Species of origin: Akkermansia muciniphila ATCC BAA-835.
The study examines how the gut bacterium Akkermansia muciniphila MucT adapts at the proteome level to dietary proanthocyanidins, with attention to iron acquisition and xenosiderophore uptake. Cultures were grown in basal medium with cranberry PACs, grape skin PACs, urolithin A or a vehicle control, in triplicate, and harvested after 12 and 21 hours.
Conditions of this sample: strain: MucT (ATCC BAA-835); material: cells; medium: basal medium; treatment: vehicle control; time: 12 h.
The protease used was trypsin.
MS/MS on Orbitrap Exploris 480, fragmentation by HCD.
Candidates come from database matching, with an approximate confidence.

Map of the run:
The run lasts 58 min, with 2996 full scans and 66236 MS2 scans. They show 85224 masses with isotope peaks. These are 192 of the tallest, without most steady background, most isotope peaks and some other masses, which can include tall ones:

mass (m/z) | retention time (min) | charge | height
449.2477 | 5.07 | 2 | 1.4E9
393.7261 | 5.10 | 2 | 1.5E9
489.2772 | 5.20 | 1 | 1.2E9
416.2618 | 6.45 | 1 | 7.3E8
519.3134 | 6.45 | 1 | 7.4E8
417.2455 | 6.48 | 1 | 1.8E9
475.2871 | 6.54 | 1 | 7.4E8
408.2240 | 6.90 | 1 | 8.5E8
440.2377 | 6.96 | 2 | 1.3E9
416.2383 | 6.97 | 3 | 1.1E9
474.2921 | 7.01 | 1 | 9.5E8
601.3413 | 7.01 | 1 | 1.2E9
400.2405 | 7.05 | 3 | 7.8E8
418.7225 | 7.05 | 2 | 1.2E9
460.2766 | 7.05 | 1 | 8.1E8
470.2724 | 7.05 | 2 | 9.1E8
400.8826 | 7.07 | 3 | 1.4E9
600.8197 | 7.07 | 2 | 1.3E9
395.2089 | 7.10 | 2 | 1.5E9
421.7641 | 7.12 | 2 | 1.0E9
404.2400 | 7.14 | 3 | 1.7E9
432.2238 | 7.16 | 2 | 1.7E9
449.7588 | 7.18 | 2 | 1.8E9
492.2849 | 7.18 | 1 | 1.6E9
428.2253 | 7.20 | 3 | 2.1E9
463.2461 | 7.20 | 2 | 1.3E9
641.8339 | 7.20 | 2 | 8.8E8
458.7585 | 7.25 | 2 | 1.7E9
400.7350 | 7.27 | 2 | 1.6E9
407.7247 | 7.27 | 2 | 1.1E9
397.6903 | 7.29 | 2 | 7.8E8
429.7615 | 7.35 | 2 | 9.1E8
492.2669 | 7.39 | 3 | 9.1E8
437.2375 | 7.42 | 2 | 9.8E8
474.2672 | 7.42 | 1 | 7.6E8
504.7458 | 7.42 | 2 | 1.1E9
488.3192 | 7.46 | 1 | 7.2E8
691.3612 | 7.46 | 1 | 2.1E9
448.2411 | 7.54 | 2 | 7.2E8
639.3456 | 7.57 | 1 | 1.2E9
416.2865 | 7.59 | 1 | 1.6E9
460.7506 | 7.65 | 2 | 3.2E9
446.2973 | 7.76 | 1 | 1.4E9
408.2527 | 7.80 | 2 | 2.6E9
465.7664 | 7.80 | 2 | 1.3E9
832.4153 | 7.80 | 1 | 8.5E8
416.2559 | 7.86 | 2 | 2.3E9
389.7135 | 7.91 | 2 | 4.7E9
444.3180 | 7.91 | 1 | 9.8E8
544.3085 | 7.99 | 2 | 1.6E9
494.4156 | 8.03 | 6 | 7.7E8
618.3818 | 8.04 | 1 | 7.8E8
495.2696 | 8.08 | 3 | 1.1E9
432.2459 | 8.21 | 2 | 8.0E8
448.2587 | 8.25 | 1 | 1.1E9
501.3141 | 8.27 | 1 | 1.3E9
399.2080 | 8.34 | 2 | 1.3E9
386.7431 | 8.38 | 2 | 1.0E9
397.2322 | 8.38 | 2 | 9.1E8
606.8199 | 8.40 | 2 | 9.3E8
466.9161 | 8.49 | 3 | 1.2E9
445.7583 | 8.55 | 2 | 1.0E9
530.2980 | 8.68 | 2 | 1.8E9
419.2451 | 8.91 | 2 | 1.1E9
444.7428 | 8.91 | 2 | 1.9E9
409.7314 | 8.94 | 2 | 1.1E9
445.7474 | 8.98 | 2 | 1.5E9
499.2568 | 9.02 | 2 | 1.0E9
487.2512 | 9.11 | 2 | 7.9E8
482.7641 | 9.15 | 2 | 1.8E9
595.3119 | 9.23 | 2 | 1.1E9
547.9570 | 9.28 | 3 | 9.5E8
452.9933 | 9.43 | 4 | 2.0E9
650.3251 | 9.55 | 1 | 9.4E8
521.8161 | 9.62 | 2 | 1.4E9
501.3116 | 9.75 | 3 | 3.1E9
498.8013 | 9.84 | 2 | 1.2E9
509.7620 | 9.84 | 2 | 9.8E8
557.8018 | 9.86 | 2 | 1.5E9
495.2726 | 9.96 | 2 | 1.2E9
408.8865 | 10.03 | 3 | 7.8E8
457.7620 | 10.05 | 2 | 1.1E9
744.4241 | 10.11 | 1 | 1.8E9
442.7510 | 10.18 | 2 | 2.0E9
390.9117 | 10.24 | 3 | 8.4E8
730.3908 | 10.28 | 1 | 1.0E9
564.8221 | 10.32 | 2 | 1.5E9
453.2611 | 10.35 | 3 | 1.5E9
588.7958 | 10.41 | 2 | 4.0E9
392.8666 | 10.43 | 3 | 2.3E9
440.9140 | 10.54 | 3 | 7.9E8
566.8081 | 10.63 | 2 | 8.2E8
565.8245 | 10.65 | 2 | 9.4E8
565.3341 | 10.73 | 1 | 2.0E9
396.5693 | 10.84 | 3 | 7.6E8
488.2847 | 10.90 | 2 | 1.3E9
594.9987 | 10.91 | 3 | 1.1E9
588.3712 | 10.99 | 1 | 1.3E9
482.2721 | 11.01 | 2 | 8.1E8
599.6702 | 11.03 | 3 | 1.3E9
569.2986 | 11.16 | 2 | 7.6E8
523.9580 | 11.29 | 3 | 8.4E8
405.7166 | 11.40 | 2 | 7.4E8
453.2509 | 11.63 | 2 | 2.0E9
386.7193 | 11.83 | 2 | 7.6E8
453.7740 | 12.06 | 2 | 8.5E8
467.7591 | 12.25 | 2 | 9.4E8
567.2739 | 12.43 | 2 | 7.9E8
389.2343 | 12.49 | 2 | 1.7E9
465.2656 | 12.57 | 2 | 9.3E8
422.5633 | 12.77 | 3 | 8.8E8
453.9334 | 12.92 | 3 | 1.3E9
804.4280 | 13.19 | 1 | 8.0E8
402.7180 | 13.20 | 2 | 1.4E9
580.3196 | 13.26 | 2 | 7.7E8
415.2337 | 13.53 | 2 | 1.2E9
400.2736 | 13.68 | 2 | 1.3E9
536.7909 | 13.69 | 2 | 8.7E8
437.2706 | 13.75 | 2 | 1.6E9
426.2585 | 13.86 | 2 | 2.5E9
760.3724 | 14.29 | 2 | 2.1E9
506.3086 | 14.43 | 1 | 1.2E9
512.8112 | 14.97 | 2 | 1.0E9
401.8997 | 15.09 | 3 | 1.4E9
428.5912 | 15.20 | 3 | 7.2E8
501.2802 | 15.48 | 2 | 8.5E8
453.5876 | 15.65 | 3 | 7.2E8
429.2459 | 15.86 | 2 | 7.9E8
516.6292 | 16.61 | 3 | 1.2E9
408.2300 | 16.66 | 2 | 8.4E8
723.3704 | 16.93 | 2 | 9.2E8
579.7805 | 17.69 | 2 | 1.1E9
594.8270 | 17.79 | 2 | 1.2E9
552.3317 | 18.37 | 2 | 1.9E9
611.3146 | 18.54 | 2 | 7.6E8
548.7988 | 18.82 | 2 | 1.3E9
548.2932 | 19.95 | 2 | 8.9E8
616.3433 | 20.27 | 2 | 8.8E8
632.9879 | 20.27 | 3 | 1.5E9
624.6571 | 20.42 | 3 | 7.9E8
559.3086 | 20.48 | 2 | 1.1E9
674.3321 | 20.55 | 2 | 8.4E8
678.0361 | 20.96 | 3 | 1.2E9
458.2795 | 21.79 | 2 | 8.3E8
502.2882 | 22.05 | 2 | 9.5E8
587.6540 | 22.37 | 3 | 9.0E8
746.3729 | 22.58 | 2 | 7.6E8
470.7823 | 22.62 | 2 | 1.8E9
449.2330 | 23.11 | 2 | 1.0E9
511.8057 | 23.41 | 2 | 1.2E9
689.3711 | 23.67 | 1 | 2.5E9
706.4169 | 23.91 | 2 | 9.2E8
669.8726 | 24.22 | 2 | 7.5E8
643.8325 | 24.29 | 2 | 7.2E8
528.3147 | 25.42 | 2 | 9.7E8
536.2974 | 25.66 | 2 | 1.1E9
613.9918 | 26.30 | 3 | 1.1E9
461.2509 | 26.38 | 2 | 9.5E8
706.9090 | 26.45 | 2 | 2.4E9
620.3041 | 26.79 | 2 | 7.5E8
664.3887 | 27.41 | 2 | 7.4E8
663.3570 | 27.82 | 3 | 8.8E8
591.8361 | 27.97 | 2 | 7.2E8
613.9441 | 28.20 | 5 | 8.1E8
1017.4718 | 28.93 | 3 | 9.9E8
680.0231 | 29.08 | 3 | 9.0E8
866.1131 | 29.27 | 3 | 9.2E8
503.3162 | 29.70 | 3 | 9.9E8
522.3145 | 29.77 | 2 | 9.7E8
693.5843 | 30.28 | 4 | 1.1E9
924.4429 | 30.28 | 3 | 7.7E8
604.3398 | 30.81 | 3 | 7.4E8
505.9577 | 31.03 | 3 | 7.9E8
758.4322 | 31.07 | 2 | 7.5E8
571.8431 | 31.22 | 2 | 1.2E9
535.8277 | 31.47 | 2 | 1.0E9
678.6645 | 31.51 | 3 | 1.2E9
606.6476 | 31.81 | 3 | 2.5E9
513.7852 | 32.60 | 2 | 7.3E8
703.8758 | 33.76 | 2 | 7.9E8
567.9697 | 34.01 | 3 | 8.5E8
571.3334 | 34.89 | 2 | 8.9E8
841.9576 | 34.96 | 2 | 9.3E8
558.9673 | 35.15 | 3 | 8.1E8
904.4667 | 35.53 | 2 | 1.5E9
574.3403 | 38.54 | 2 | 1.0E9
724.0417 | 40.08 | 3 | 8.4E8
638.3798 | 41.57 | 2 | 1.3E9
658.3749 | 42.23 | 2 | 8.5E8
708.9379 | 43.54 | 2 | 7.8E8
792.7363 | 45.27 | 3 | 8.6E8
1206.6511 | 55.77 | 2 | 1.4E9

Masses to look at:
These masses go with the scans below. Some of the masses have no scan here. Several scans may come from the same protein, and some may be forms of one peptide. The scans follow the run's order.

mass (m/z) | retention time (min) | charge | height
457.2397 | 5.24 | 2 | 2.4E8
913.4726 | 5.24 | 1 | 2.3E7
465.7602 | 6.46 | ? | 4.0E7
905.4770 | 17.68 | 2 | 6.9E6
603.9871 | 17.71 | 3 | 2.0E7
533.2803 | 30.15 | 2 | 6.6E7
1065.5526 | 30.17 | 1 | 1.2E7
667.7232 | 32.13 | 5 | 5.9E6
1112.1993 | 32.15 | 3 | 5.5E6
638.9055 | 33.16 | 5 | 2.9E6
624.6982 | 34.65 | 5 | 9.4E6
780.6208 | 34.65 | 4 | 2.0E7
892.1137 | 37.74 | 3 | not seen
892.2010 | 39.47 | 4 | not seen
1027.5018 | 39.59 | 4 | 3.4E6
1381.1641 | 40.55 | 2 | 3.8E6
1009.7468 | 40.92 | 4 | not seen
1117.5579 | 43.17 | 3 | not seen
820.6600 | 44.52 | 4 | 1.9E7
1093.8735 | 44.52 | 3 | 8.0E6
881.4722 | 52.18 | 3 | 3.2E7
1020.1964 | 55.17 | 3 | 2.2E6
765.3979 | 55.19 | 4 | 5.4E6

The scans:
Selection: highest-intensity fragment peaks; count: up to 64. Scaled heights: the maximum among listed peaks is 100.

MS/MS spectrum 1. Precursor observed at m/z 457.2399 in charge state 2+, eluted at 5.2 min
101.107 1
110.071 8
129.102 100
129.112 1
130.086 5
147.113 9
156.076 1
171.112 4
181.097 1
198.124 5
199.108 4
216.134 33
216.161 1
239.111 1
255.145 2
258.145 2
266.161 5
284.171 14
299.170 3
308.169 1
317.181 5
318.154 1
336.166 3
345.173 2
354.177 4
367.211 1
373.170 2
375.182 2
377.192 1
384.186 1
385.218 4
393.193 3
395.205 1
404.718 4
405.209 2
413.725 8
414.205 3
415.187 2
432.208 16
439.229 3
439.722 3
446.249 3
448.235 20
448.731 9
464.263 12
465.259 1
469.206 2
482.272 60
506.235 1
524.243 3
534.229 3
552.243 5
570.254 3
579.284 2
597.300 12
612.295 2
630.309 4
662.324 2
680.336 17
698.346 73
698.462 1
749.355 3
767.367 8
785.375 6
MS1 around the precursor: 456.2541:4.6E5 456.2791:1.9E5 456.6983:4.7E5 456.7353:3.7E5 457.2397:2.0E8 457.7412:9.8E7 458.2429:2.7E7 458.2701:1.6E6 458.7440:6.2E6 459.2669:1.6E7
Proposed sequence: SKTDPTHK 99%
Protein: Pyruvate flavodoxin/ferredoxin oxidoreductase domain protein (Amuc_0799, B2UQ98)
Matched peaks: 101.107: K immonium | 110.071: H immonium | 129.102: y1-H2O | 130.086: y1-NH3 | 147.113: y1 | 198.124: b2-H2O | 199.108: b2-NH3 | 216.134: b2 | 239.111: TH internal | 266.161: y2-H2O | 284.171: y2 | 299.170: b3-H2O | 317.181: b3 | 318.154: PTH-H2O internal | 336.166: PTH internal | 345.173: KTD internal | 367.211: y3-H2O | 375.182: b7-H2O^2 | 384.186: b7^2 | 385.218: y3 | 404.718: y7-H2O^2 | 405.209: y7-NH3^2 | 413.725: y7^2 | 432.208: b4 | 448.235: precursor-H2O^2 | 448.731: precursor-NH3^2 | 464.263: y4-H2O | 482.272: y4 | 579.284: y5-H2O | 597.300: y5 | 612.295: b6-H2O | 630.309: b6 | 680.336: y6-H2O | 698.346: y6 | 749.355: b7-H2O | 767.367: b7

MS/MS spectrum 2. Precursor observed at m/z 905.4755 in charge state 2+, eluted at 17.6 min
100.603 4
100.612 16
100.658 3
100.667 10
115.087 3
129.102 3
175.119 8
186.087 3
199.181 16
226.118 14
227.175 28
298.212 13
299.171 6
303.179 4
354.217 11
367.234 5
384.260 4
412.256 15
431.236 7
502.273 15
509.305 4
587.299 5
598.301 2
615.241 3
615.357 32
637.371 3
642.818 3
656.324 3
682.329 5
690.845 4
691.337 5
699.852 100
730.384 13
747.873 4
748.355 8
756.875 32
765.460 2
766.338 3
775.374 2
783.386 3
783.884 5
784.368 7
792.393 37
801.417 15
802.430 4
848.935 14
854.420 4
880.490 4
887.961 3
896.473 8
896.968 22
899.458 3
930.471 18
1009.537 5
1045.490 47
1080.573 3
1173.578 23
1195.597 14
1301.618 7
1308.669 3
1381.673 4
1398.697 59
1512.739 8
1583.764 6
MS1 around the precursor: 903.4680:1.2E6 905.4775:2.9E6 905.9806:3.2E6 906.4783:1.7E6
Proposed sequence: ILANPQKDEADIAQQR 99%
Protein: Pyruvate flavodoxin/ferredoxin oxidoreductase domain protein (Amuc_0799, B2UQ98)
Matched peaks: 175.119: y1 | 186.087: AN internal | 199.181: a2 | 226.118: PQ internal | 227.175: b2 | 298.212: b3 | 299.171: LAN internal | 303.179: y2 | 384.260: a4 | 412.256: b4 | 431.236: y3 | 502.273: y4 | 509.305: b5 | 587.299: y10^2 | 598.301: b11^2 | 615.357: y5 | 637.371: b6 | 642.818: y11-NH3^2 | 690.845: y12-H2O^2 | 691.337: y12-NH3^2 | 699.852: y12^2 | 730.384: y6 | 747.873: y13-H2O^2 | 748.355: y13-NH3^2 | 756.875: y13^2 | 765.460: b7 | 783.386: y14-H2O^2 | 783.884: y14-NH3^2 | 792.393: y14^2 | 801.417: y7 | 848.935: y15^2 | 880.490: b8 | 896.473: precursor-H2O^2 | 896.968: precursor-NH3^2 | 930.471: y8 | 1009.537: b9 | 1045.490: y9 | 1080.573: b10 | 1173.578: y10 | 1195.597: b11 | 1308.669: b12 | 1381.673: y12-NH3 | 1398.697: y12 | 1512.739: y13 | 1583.764: y14

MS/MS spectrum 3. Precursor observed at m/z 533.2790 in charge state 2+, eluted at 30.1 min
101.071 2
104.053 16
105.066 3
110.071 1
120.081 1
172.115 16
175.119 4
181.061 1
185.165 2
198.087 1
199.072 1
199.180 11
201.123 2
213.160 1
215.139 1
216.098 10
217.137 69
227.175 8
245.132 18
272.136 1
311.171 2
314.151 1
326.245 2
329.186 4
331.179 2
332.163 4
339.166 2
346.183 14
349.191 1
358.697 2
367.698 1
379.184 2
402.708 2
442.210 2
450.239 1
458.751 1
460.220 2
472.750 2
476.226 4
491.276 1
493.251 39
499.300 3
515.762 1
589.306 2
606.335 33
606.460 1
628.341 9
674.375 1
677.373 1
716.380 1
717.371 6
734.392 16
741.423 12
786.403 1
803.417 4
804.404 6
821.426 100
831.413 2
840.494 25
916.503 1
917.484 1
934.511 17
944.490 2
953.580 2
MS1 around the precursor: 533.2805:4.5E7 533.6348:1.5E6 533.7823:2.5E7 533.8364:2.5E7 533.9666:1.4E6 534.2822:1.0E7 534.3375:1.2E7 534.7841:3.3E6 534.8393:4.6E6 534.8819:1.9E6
Proposed sequence: MLSQLFGNR 99%
Protein: Pyruvate flavodoxin/ferredoxin oxidoreductase domain protein (Amuc_0799, B2UQ98)
Matched peaks: 101.071: Q immonium | 104.053: M immonium | 120.081: F immonium | 175.119: y1 | 198.087: SQ-H2O internal | 201.123: LS internal | 216.098: SQ internal | 217.137: a2 | 245.132: b2 | 272.136: y2-NH3 | 314.151: b3-H2O | 332.163: b3 | 346.183: y3 | 367.698: y6^2 | 442.210: b4-H2O | 458.751: y8-H2O^2 | 460.220: b4 | 476.226: y4-NH3 | 493.251: y4 | 589.306: y5-NH3 | 606.335: y5 | 717.371: y6-NH3 | 734.392: y6 | 803.417: y7-H2O | 804.404: y7-NH3 | 821.426: y7 | 916.503: y8-H2O | 917.484: y8-NH3 | 934.511: y8
Further peaks fit a co-eluting peptide: IIVIEINPR (2+, m/z 533.84): 227.175: b2 | 326.245: b3 | 499.300: y4 | 628.341: y5 | 741.423: y6 | 840.494: y7 | 953.580: y8

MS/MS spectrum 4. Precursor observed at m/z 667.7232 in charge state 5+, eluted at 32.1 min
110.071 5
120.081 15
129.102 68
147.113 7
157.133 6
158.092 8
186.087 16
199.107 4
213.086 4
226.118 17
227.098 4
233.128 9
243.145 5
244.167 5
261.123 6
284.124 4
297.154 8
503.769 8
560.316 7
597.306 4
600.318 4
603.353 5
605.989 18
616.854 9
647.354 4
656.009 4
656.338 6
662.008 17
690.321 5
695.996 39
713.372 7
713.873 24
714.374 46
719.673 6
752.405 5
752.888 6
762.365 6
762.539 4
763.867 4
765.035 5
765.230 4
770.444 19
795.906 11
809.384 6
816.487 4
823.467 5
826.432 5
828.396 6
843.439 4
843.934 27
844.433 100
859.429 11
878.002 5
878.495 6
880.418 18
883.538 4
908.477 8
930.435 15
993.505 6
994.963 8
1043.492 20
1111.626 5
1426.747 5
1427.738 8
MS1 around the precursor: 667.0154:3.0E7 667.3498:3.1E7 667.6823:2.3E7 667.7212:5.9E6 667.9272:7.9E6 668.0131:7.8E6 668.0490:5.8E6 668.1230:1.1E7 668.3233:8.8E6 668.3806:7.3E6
Proposed sequence: SKFFSPDALANAPEGFECLDAKHPDWKGEK 90%
Protein: Pyruvate flavodoxin/ferredoxin oxidoreductase domain protein (Amuc_0799, B2UQ98)
Matched peaks: 110.071: H immonium | 120.081: F immonium | 129.102: y1-H2O | 147.113: y1 | 199.107: b2-NH3 | 284.124: PDA internal | 597.306: b5 | 647.354: y5 | 695.996: y18^3 | 719.673: y19^3 | 762.365: y6 | 763.867: y13^2 | 809.384: b7 | 828.396: y14^2 | 859.429: y7 | 880.418: b8 | 930.435: y16^2 | 993.505: b9 | 994.963: y17^2 | 1043.492: y18^2

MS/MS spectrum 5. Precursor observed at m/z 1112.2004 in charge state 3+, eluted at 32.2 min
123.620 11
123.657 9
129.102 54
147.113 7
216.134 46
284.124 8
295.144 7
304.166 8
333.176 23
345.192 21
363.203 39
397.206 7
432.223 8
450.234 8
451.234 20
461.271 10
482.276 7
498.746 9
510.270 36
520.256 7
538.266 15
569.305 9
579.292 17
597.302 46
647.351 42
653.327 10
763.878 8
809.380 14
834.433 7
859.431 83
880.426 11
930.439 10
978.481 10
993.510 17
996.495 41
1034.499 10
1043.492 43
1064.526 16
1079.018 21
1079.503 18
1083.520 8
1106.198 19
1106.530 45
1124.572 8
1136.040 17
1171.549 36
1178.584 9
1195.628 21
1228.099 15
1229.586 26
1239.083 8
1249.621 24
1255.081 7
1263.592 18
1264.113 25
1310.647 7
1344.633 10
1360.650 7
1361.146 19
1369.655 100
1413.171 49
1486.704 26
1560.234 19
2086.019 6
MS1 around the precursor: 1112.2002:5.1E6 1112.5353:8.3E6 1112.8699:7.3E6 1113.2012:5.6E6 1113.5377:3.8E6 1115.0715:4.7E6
The same neutral mass as scan 4, in a different charge state and at about the same time. The peaks in common include scan 4's b8, b9, y1, y5, y7, y13^2, y16^2 and y18^2.
Proposed sequence: SKFFSPDALANAPEGFECLDAKHPDWKGEK 99%
Protein: Pyruvate flavodoxin/ferredoxin oxidoreductase domain protein (Amuc_0799, B2UQ98)
Matched peaks: 129.102: y1-H2O | 147.113: y1 | 216.134: b2 | 284.124: PDA internal | 295.144: FF internal | 333.176: y3 | 345.192: b3-H2O | 363.203: b3 | 397.206: PDAL internal | 461.271: y4 | 482.276: a4 | 498.746: y8^2 | 510.270: b4 | 569.305: a5 | 579.292: b5-H2O | 597.302: b5 | 647.351: y5 | 763.878: y13^2 | 809.380: b7 | 859.431: y7 | 880.426: b8 | 930.439: y16^2 | 978.481: y8-H2O | 993.510: b9 | 996.495: y8 | 1034.499: y18-H2O^2 | 1043.492: y18^2 | 1064.526: b10 | 1079.018: y19^2 | 1106.198: precursor-H2O^3 | 1106.530: precursor-NH3^3 | 1124.572: y9 | 1136.040: y20^2 | 1171.549: y21^2 | 1178.584: b11 | 1195.628: y10 | 1228.099: y22^2 | 1229.586: b23-H2O^2 | 1249.621: b12 | 1255.081: y23-NH3^2 | 1263.592: y23^2 | 1310.647: y11 | 1344.633: b25^2 | 1360.650: y25-H2O^2 | 1361.146: y25-NH3^2 | 1369.655: y25^2 | 1413.171: y26^2 | 1486.704: y27^2 | 1560.234: y28^2

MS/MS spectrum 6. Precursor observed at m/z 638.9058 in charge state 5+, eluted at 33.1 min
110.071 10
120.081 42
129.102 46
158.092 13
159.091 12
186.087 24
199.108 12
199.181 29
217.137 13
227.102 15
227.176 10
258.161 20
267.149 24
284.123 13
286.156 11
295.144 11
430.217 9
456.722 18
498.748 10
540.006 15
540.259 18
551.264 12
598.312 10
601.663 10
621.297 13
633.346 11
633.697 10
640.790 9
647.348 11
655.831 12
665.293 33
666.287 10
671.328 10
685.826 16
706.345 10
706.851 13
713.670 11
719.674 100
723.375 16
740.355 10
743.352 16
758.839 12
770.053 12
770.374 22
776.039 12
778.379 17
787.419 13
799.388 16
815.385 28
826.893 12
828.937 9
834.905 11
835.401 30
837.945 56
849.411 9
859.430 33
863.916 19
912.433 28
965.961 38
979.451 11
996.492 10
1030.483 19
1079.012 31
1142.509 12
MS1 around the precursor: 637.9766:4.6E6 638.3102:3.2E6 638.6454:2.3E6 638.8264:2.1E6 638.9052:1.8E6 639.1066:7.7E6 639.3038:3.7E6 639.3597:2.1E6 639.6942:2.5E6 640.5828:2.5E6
Against scan 5, the neutral mass is about 144.09 Da lighter. Shared peaks include scan 5's y5, y7, y8 and y8^2. Moved by the same mass: that scan's b7 to 665.293 (b6 here), b9 to 849.411 (b8 here).
Proposed sequence: FFSPDALANAPEGFEC[Propionamide]LDAKHPDWKGEK 70%
Protein: Pyruvate flavodoxin/ferredoxin oxidoreductase domain protein (Amuc_0799, B2UQ98), if the peptide is right
Matched peaks: 110.071: H immonium | 120.081: F immonium | 129.102: y1-H2O | 158.092: AN-CO internal | 159.091: W immonium | 186.087: AN internal | 199.108: PE-CO internal | 227.102: PE internal | 267.149: a2 | 284.123: PDA internal | 295.144: b2 | 430.217: y7^2 | 498.748: y8^2 | 598.312: y10^2 | 647.348: y5 | 655.831: y11^2 | 665.293: b6 | 719.674: y18^3 | 743.352: y19^3 | 778.379: b7 | 799.388: y13^2 | 849.411: b8 | 859.430: y7 | 863.916: y14^2 | 965.961: y16^2 | 979.451: y8-NH3 | 996.492: y8 | 1030.483: y17^2 | 1079.012: y18^2

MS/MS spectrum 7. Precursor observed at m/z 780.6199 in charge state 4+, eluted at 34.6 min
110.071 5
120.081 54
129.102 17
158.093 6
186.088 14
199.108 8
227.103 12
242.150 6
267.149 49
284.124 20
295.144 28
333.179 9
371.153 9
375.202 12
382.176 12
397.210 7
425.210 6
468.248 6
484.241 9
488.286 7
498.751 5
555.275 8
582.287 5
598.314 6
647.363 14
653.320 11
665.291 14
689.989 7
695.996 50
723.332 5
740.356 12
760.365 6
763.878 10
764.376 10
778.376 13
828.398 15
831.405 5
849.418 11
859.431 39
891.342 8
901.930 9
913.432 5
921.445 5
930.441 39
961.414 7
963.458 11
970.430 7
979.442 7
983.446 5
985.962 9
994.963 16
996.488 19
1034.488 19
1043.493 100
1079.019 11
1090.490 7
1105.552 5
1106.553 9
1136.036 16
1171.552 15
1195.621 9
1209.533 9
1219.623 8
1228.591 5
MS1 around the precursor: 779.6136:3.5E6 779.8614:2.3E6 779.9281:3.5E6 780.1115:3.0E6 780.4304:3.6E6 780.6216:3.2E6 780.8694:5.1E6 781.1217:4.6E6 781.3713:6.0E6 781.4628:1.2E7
Compared with scan 5, the neutral mass is about 215.13 Da lighter. Shared peaks include that scan's y8^2, y10, y13^2, y16^2, y18^2, y19^2, y20^2 and y21^2. Shifted by that mass: that scan's b4 to 295.144 (b2 here), b5 to 382.176 (b3 here), b8 to 665.291 (b6 here), b9 to 778.376 (b7 here), b11 to 963.458 (b9 here).
Proposed sequence: FFSPDALANAPEGFECLDAKHPDWKGEK 99%
Protein: Pyruvate flavodoxin/ferredoxin oxidoreductase domain protein (Amuc_0799, B2UQ98)
Matched peaks: 110.071: H immonium | 120.081: F immonium | 129.102: y1-H2O | 158.093: AN-CO internal | 186.088: AN internal | 199.108: PE-CO internal | 227.103: PE internal | 267.149: a2 | 284.124: PDA internal | 295.144: b2 | 333.179: y3 | 371.153: SPDA internal | 382.176: b3 | 397.210: PDAL internal | 468.248: PDALA internal | 498.751: y8^2 | 582.287: PDALAN internal | 598.314: y10^2 | 665.291: b6 | 695.996: y18^3 | 760.365: b7-H2O | 763.878: y13^2 | 764.376: y13^2 13C | 778.376: b7 | 828.398: y14^2 | 831.405: b8-H2O | 849.418: b8 | 859.431: y7 | 901.930: y15^2 | 913.432: y25^3 | 921.445: y16-H2O^2 | 930.441: y16^2 | 963.458: b9 | 985.962: y17-H2O^2 | 994.963: y17^2 | 996.488: y8 | 1034.488: b10 | 1043.493: y18^2 | 1079.019: y19^2 | 1136.036: y20^2 | 1171.552: y21^2 | 1195.621: y10

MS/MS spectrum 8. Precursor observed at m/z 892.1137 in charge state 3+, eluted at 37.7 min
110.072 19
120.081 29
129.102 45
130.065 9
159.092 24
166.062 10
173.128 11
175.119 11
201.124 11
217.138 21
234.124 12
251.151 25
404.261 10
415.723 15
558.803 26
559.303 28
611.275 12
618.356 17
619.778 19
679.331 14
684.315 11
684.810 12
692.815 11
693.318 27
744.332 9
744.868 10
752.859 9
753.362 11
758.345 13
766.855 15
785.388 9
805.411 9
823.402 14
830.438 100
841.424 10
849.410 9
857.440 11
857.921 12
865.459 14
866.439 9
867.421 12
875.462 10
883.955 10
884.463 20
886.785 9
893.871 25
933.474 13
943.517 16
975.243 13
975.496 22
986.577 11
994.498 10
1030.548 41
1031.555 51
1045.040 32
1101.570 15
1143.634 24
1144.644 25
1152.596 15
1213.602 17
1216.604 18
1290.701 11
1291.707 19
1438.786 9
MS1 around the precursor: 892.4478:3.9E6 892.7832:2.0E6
Proposed sequence: IHDKEEANWNFFLSLPDVDRTK 90%
Protein: Pyruvate flavodoxin/ferredoxin oxidoreductase domain protein (Amuc_0799, B2UQ98)
Matched peaks: 110.072: H immonium | 120.081: F immonium | 129.102: y1-H2O | 159.092: W immonium | 251.151: b2 | 404.261: y3 | 415.723: y7^2 | 618.356: y5 | 692.815: b11^2 | 823.402: b7 | 830.438: y7 | 943.517: y8 | 1030.548: y9 | 1031.555: y9 13C | 1143.634: y10 | 1144.644: y10 13C | 1290.701: y11

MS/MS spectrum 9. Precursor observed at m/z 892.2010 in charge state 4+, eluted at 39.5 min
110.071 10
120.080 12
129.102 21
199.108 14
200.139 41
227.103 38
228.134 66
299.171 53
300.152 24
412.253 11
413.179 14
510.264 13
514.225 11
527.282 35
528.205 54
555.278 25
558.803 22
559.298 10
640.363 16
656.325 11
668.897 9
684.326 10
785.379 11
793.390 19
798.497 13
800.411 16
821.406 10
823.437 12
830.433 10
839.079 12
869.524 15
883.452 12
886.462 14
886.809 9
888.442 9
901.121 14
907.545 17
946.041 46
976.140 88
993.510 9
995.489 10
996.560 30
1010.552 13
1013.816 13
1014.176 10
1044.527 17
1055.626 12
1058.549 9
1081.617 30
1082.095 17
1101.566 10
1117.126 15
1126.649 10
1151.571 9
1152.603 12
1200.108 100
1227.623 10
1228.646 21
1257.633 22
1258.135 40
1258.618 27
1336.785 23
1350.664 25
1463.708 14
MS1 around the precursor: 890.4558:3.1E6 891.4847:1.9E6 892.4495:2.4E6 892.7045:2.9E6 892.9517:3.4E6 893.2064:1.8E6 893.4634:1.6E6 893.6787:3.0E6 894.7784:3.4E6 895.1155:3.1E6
Proposed sequence: NLALDLPEWDPTLCIQCGKC[Propionamide]TAVCPHAVIRSK 35%
Protein: Pyruvate flavodoxin/ferredoxin oxidoreductase domain protein (Amuc_0799, B2UQ98), if the peptide is right
Matched peaks: 110.071: H immonium | 129.102: y1-H2O | 199.108: PT internal | 200.139: a2 | 227.103: PE internal | 228.134: b2 | 299.171: b3 | 412.253: b4 | 413.179: PEW internal | 527.282: b5 | 528.205: PEWD internal | 640.363: b6 | 800.411: y22^3 | 907.545: y8 | 976.140: y26^3 | 1010.552: y9 | 1044.527: y19^2 | 1151.571: y21^2 | 1200.108: y22^2 | 1257.633: y23^2 | 1258.135: y23^2 13C | 1350.664: y24^2 | 1463.708: y26^2

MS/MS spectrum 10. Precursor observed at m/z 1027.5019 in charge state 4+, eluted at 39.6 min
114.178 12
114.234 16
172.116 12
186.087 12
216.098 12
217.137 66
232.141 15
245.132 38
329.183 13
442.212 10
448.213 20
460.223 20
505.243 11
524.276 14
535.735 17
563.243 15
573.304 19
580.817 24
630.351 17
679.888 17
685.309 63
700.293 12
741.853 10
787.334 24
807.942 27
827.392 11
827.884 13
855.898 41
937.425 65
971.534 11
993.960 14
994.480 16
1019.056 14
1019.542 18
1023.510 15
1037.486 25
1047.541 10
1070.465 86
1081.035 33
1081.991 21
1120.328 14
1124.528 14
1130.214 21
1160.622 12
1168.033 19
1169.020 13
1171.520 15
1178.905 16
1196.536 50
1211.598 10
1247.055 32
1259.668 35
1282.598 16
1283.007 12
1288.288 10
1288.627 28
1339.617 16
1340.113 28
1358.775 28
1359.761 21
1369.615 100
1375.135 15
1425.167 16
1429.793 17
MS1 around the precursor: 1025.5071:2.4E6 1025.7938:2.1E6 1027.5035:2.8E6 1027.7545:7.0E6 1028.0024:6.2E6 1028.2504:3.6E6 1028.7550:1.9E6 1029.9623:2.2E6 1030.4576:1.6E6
Proposed sequence: MLSQLFGNRLVVANATGC[Propionamide]SSIYGGNLPTTPWSHDSEGR 70%
Protein: Pyruvate flavodoxin/ferredoxin oxidoreductase domain protein (Amuc_0799, B2UQ98), if the peptide is right
Matched peaks: 186.087: AN internal | 216.098: y4-NH3^2 | 217.137: a2 | 232.141: y2 | 245.132: b2 | 329.183: LSQ internal | 442.212: b4-H2O | 448.213: y4 | 460.223: b4 | 524.276: b9^2 | 535.735: y9^2 | 563.243: y5 | 573.304: b5 | 580.817: b10^2 | 630.351: b11^2 | 679.888: b12^2 | 685.309: y12^2 | 700.293: y6 | 741.853: y13^2 | 787.334: y7 | 807.942: b15^2 | 827.392: y15^2 | 855.898: y16^2 | 937.425: y17^2 | 993.960: y18^2 | 1019.542: a9 | 1037.486: y19^2 | 1047.541: b9 | 1070.465: y9 | 1160.622: b10 | 1168.033: y21^2 | 1171.520: y10 | 1178.905: y33^3 | 1196.536: y22^2 | 1247.055: y23^2 | 1282.598: y24^2 | 1288.288: y36^3 | 1288.627: y36^3 13C | 1339.617: y25^2 | 1340.113: y25^2 13C | 1358.775: b12 | 1369.615: y12 | 1375.135: y26^2 | 1429.793: b13

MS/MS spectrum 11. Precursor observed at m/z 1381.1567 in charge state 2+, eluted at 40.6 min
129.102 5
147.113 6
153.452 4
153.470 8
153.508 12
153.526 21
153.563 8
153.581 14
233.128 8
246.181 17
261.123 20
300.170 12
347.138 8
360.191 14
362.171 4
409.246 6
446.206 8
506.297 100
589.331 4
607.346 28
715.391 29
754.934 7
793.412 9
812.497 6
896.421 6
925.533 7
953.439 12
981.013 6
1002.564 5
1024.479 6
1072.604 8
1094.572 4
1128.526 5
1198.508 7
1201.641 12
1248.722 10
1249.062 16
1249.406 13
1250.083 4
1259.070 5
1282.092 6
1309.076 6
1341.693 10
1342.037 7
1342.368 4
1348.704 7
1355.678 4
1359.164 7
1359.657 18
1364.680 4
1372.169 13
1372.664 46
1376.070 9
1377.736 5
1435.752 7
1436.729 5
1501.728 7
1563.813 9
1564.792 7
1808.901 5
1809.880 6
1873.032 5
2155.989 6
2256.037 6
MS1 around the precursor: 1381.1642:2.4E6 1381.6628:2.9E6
Proposed sequence: SMQVLRPLFEFSGAC[Propionamide]AGCGETPYVK 75%
Protein: Pyruvate flavodoxin/ferredoxin oxidoreductase domain protein (Amuc_0799, B2UQ98), if the peptide is right
Matched peaks: 129.102: y1-H2O | 147.113: y1 | 233.128: PY-CO internal | 246.181: y2 | 261.123: PY internal | 347.138: b3 | 360.191: PYV internal | 362.171: TPY internal | 409.246: y3 | 446.206: b4 | 506.297: y4 | 589.331: y5-H2O | 607.346: y5 | 715.391: b6 | 793.412: y7 | 896.421: y8 | 925.533: b8 | 953.439: y9 | 1024.479: y10 | 1072.604: b9 | 1128.526: b21^2 | 1198.508: y11 | 1201.641: b10 | 1250.083: b23-NH3^2 | 1348.704: b11 | 1372.169: precursor-H2O^2 | 1372.664: precursor-NH3^2 | 1435.752: b12 | 1563.813: b14 | 1808.901: b16 | 2256.037: b21

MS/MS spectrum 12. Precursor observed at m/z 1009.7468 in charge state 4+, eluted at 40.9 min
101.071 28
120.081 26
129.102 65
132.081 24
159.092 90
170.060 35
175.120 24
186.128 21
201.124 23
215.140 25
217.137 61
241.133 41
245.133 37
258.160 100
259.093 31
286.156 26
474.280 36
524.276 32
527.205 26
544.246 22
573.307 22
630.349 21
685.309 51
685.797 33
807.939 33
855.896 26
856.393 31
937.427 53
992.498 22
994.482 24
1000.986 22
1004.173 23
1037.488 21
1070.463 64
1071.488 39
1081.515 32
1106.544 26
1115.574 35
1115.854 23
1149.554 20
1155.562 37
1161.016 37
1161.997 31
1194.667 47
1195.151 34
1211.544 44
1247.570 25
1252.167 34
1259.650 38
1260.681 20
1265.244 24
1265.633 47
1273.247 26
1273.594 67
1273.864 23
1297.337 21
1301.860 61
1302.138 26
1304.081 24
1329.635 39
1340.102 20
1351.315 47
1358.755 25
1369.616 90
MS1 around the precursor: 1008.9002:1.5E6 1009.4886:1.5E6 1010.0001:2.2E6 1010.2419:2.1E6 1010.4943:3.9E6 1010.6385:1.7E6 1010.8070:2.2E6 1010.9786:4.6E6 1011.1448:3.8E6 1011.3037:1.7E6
Proposed sequence: MLSQLFGNRLVVANATGCSSIYGGNLPTTPWSHDSEGR 90%
Protein: Pyruvate flavodoxin/ferredoxin oxidoreductase domain protein (Amuc_0799, B2UQ98)
Matched peaks: 101.071: Q immonium | 120.081: F immonium | 159.092: W immonium | 175.120: y1 | 217.137: a2 | 245.133: b2 | 524.276: b9^2 | 573.307: b5 | 630.349: b11^2 | 685.309: y12^2 | 807.939: b15^2 | 855.896: y16^2 | 856.393: y16^2 13C | 937.427: y17^2 | 1037.488: y19^2 | 1070.463: y9 | 1161.016: y22^2 | 1211.544: y23^2 | 1304.081: y25^2 | 1358.755: b12 | 1369.616: y12

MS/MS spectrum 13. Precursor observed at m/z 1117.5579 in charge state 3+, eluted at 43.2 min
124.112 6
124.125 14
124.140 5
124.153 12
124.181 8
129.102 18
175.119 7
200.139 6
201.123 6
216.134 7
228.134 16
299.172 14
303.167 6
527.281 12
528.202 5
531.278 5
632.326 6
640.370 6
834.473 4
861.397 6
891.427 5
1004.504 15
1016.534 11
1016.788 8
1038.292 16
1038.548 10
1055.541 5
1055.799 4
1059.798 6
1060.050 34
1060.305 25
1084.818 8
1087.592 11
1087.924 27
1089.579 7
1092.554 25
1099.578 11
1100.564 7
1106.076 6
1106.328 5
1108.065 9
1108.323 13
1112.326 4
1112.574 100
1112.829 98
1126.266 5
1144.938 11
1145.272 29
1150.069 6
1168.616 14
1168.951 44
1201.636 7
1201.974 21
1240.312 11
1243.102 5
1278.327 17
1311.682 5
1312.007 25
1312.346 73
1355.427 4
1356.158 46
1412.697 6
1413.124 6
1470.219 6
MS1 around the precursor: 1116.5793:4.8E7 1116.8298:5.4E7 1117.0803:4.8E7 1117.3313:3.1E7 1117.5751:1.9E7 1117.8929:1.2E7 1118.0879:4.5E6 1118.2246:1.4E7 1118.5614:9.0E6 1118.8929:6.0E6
Proposed sequence: NLALDLPEWDPTLC[Propionamide]IQCGKCTAVCPHAVIR 30%
Protein: Pyruvate flavodoxin/ferredoxin oxidoreductase domain protein (Amuc_0799, B2UQ98), if the peptide is right
Matched peaks: 175.119: y1 | 200.139: a2 | 228.134: b2 | 299.172: b3 | 527.281: b5 | 640.370: b6 | 1092.554: y20^2 | 1150.069: y21^2 | 1243.102: y22^2 | 1356.158: y24^2 | 1412.697: y25^2 | 1470.219: y26^2

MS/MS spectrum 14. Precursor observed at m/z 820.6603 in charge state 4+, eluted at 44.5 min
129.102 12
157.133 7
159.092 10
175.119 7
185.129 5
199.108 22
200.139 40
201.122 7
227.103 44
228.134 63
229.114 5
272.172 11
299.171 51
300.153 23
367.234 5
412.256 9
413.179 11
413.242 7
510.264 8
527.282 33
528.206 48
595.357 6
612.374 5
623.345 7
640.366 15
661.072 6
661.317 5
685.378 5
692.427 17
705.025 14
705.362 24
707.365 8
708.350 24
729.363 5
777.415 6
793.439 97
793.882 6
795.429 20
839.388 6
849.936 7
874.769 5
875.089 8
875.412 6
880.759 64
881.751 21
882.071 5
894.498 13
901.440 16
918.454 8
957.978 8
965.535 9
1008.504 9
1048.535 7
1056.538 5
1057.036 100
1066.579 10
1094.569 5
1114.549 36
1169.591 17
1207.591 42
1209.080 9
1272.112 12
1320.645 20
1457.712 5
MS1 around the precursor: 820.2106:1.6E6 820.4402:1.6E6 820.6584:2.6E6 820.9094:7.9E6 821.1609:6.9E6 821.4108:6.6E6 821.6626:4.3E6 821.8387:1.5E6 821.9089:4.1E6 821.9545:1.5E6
Proposed sequence: NLALDLPEWDPTLCIQCGKCTAVCPHAVIR 99%
Protein: Pyruvate flavodoxin/ferredoxin oxidoreductase domain protein (Amuc_0799, B2UQ98)
Matched peaks: 157.133: LA-CO internal | 159.092: W immonium | 175.119: y1 | 185.129: LA internal | 199.108: PT internal | 200.139: a2 | 227.103: PE internal | 228.134: b2 | 299.171: b3 | 300.153: ALD internal | 412.256: b4 | 413.179: PEW internal | 413.242: LALD internal | 527.282: b5 | 528.206: PEWD internal | 612.374: a6 | 623.345: b6-NH3 | 640.366: b6 | 692.427: y6 | 705.025: y20^3 | 705.362: y20^3 13C | 729.363: y14^2 | 795.429: y7 | 849.936: y16^2 | 880.759: y24^3 | 894.498: y8 | 901.440: y17^2 | 918.454: y25^3 | 957.978: y18^2 | 965.535: y9 | 1008.504: y19^2 | 1057.036: y20^2 | 1066.579: y10 | 1114.549: y21^2 | 1169.591: y11 | 1207.591: y22^2 | 1272.112: y23^2 | 1320.645: y24^2 | 1457.712: y14

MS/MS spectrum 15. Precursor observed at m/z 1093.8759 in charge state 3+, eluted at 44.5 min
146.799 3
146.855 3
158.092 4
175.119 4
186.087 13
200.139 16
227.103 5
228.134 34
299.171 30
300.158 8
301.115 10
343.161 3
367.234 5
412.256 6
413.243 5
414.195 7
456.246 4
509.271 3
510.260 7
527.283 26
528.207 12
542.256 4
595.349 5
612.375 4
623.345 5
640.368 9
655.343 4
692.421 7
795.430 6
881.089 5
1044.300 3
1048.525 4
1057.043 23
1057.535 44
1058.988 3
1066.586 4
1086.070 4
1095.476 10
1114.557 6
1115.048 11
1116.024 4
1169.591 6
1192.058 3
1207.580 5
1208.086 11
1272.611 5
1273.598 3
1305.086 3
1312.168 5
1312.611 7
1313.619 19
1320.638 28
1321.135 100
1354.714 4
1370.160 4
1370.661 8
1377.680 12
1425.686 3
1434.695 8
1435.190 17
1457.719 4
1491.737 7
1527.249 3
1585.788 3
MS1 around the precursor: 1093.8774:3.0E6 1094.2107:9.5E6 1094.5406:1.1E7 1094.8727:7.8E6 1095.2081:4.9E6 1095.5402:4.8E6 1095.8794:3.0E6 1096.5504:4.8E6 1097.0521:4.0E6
The same neutral mass as scan 14, in a different charge state and at about the same time. Shared peaks include scan 14's y7, y10, y11, y14, y20^2, y21^2, y22^2 and y24^2.
Proposed sequence: NLALDLPEWDPTLCIQCGKCTAVCPHAVIR 99%
Protein: Pyruvate flavodoxin/ferredoxin oxidoreductase domain protein (Amuc_0799, B2UQ98)
Matched peaks: 158.092: y1-NH3 | 175.119: y1 | 200.139: a2 | 228.134: b2 | 299.171: b3 | 300.158: ALD internal | 412.256: b4 | 413.243: LALD internal | 509.271: b5-H2O | 510.260: b5-NH3 | 527.283: b5 | 528.207: PEWD internal | 612.375: a6 | 623.345: b6-NH3 | 640.368: b6 | 692.421: y6 | 795.430: y7 | 1048.525: y20-NH3^2 | 1057.043: y20^2 | 1066.586: y10 | 1114.557: y21^2 | 1169.591: y11 | 1207.580: y22^2 | 1208.086: y22^2 13C | 1320.638: y24^2 | 1354.714: y13 | 1425.686: y26-H2O^2 | 1434.695: y26^2 | 1435.190: y26^2 13C | 1457.719: y14 | 1585.788: y15

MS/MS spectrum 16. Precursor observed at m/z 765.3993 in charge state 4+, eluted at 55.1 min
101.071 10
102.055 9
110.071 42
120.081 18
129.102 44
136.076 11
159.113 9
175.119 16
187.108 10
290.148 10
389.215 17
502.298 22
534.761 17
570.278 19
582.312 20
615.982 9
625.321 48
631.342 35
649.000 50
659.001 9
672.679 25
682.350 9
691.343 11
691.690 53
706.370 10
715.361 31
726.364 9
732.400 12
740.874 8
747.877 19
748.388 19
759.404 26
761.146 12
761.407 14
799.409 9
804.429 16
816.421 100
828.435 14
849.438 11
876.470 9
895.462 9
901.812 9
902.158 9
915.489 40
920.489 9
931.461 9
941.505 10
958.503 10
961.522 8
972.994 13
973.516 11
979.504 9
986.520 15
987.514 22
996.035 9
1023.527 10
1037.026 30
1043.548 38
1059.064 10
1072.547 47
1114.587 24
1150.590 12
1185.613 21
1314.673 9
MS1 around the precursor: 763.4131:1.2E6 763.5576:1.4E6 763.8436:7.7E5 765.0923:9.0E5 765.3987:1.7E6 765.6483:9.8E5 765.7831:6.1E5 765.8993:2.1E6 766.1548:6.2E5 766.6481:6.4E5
Proposed sequence: VSLDKQMEHAIELLHEAAGAVGQELVDR 99%
Protein: Pyruvate flavodoxin/ferredoxin oxidoreductase domain protein (Amuc_0799, B2UQ98)
Matched peaks: 101.071: Q immonium | 102.055: E immonium | 110.071: H immonium | 159.113: a2 | 175.119: y1 | 187.108: b2 | 290.148: y2 | 389.215: y3 | 502.298: y4 | 534.761: b9^2 | 570.278: b10^2 | 582.312: b15^3 | 625.321: b16^3 | 631.342: y5 | 649.000: b17^3 | 672.679: b18^3 | 691.343: b12^2 | 691.690: b19^3 | 715.361: b20^3 | 726.364: y14^2 | 747.877: b13^2 | 748.388: b21^3 | 759.404: y6 | 761.146: precursor-NH3^4 | 804.429: b14^2 | 816.421: y7 | 895.462: y17-NH3^2 | 915.489: y8 | 931.461: b8 | 972.994: b17^2 | 986.520: y9 | 987.514: y19-NH3^2 | 996.035: y19^2 | 1037.026: b19^2 | 1043.548: y10 | 1072.547: b20^2 | 1114.587: y11 | 1150.590: b22^2 | 1185.613: y12 | 1314.673: y13

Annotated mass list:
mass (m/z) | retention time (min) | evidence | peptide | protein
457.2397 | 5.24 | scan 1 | SKTDPTHK | Pyruvate flavodoxin/ferredoxin oxidoreductase domain protein (B2UQ98)
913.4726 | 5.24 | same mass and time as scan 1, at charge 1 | SKTDPTHK | Pyruvate flavodoxin/ferredoxin oxidoreductase domain protein (B2UQ98)
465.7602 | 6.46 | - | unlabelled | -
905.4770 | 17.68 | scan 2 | ILANPQKDEADIAQQR | Pyruvate flavodoxin/ferredoxin oxidoreductase domain protein (B2UQ98)
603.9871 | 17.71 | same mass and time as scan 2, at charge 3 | ILANPQKDEADIAQQR | Pyruvate flavodoxin/ferredoxin oxidoreductase domain protein (B2UQ98)
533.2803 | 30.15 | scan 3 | MLSQLFGNR | Pyruvate flavodoxin/ferredoxin oxidoreductase domain protein (B2UQ98)
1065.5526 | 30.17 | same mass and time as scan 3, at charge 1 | MLSQLFGNR | Pyruvate flavodoxin/ferredoxin oxidoreductase domain protein (B2UQ98)
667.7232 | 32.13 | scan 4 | SKFFSPDALANAPEGFECLDAKHPDWKGEK | Pyruvate flavodoxin/ferredoxin oxidoreductase domain protein (B2UQ98)
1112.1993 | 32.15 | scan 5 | SKFFSPDALANAPEGFECLDAKHPDWKGEK | Pyruvate flavodoxin/ferredoxin oxidoreductase domain protein (B2UQ98)
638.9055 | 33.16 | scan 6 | FFSPDALANAPEGFEC[Propionamide]LDAKHPDWKGEK (uncertain) | Pyruvate flavodoxin/ferredoxin oxidoreductase domain protein (B2UQ98), if the peptide is right
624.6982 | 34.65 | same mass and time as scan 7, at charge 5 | FFSPDALANAPEGFECLDAKHPDWKGEK | Pyruvate flavodoxin/ferredoxin oxidoreductase domain protein (B2UQ98)
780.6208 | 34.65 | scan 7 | FFSPDALANAPEGFECLDAKHPDWKGEK | Pyruvate flavodoxin/ferredoxin oxidoreductase domain protein (B2UQ98)
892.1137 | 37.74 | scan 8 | IHDKEEANWNFFLSLPDVDRTK | Pyruvate flavodoxin/ferredoxin oxidoreductase domain protein (B2UQ98)
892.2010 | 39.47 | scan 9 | NLALDLPEWDPTLCIQCGKC[Propionamide]TAVCPHAVIRSK (only a guess) | Pyruvate flavodoxin/ferredoxin oxidoreductase domain protein (B2UQ98), if the peptide is right
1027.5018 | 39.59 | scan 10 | MLSQLFGNRLVVANATGC[Propionamide]SSIYGGNLPTTPWSHDSEGR (uncertain) | Pyruvate flavodoxin/ferredoxin oxidoreductase domain protein (B2UQ98), if the peptide is right
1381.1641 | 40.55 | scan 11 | SMQVLRPLFEFSGAC[Propionamide]AGCGETPYVK (uncertain) | Pyruvate flavodoxin/ferredoxin oxidoreductase domain protein (B2UQ98), if the peptide is right
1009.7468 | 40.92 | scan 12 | MLSQLFGNRLVVANATGCSSIYGGNLPTTPWSHDSEGR | Pyruvate flavodoxin/ferredoxin oxidoreductase domain protein (B2UQ98)
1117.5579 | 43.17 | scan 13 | NLALDLPEWDPTLC[Propionamide]IQCGKCTAVCPHAVIR (only a guess) | Pyruvate flavodoxin/ferredoxin oxidoreductase domain protein (B2UQ98), if the peptide is right
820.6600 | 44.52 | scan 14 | NLALDLPEWDPTLCIQCGKCTAVCPHAVIR | Pyruvate flavodoxin/ferredoxin oxidoreductase domain protein (B2UQ98)
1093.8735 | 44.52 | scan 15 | NLALDLPEWDPTLCIQCGKCTAVCPHAVIR | Pyruvate flavodoxin/ferredoxin oxidoreductase domain protein (B2UQ98)
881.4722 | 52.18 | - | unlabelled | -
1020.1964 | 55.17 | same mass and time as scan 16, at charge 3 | VSLDKQMEHAIELLHEAAGAVGQELVDR | Pyruvate flavodoxin/ferredoxin oxidoreductase domain protein (B2UQ98)
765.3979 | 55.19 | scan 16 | VSLDKQMEHAIELLHEAAGAVGQELVDR | Pyruvate flavodoxin/ferredoxin oxidoreductase domain protein (B2UQ98)

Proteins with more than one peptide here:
- Scans 1, 2, 3, 4, 5, 7, 8, 12, 14, 15 and 16: 9 peptides of Pyruvate flavodoxin/ferredoxin oxidoreductase domain protein (Amuc_0799, B2UQ98). These scans cover residues 689-748, 772-779, 789-810, 843-880 and 901-944 of its 1192 residues. Scans 6, 9, 10, 11 and 13 may belong here too.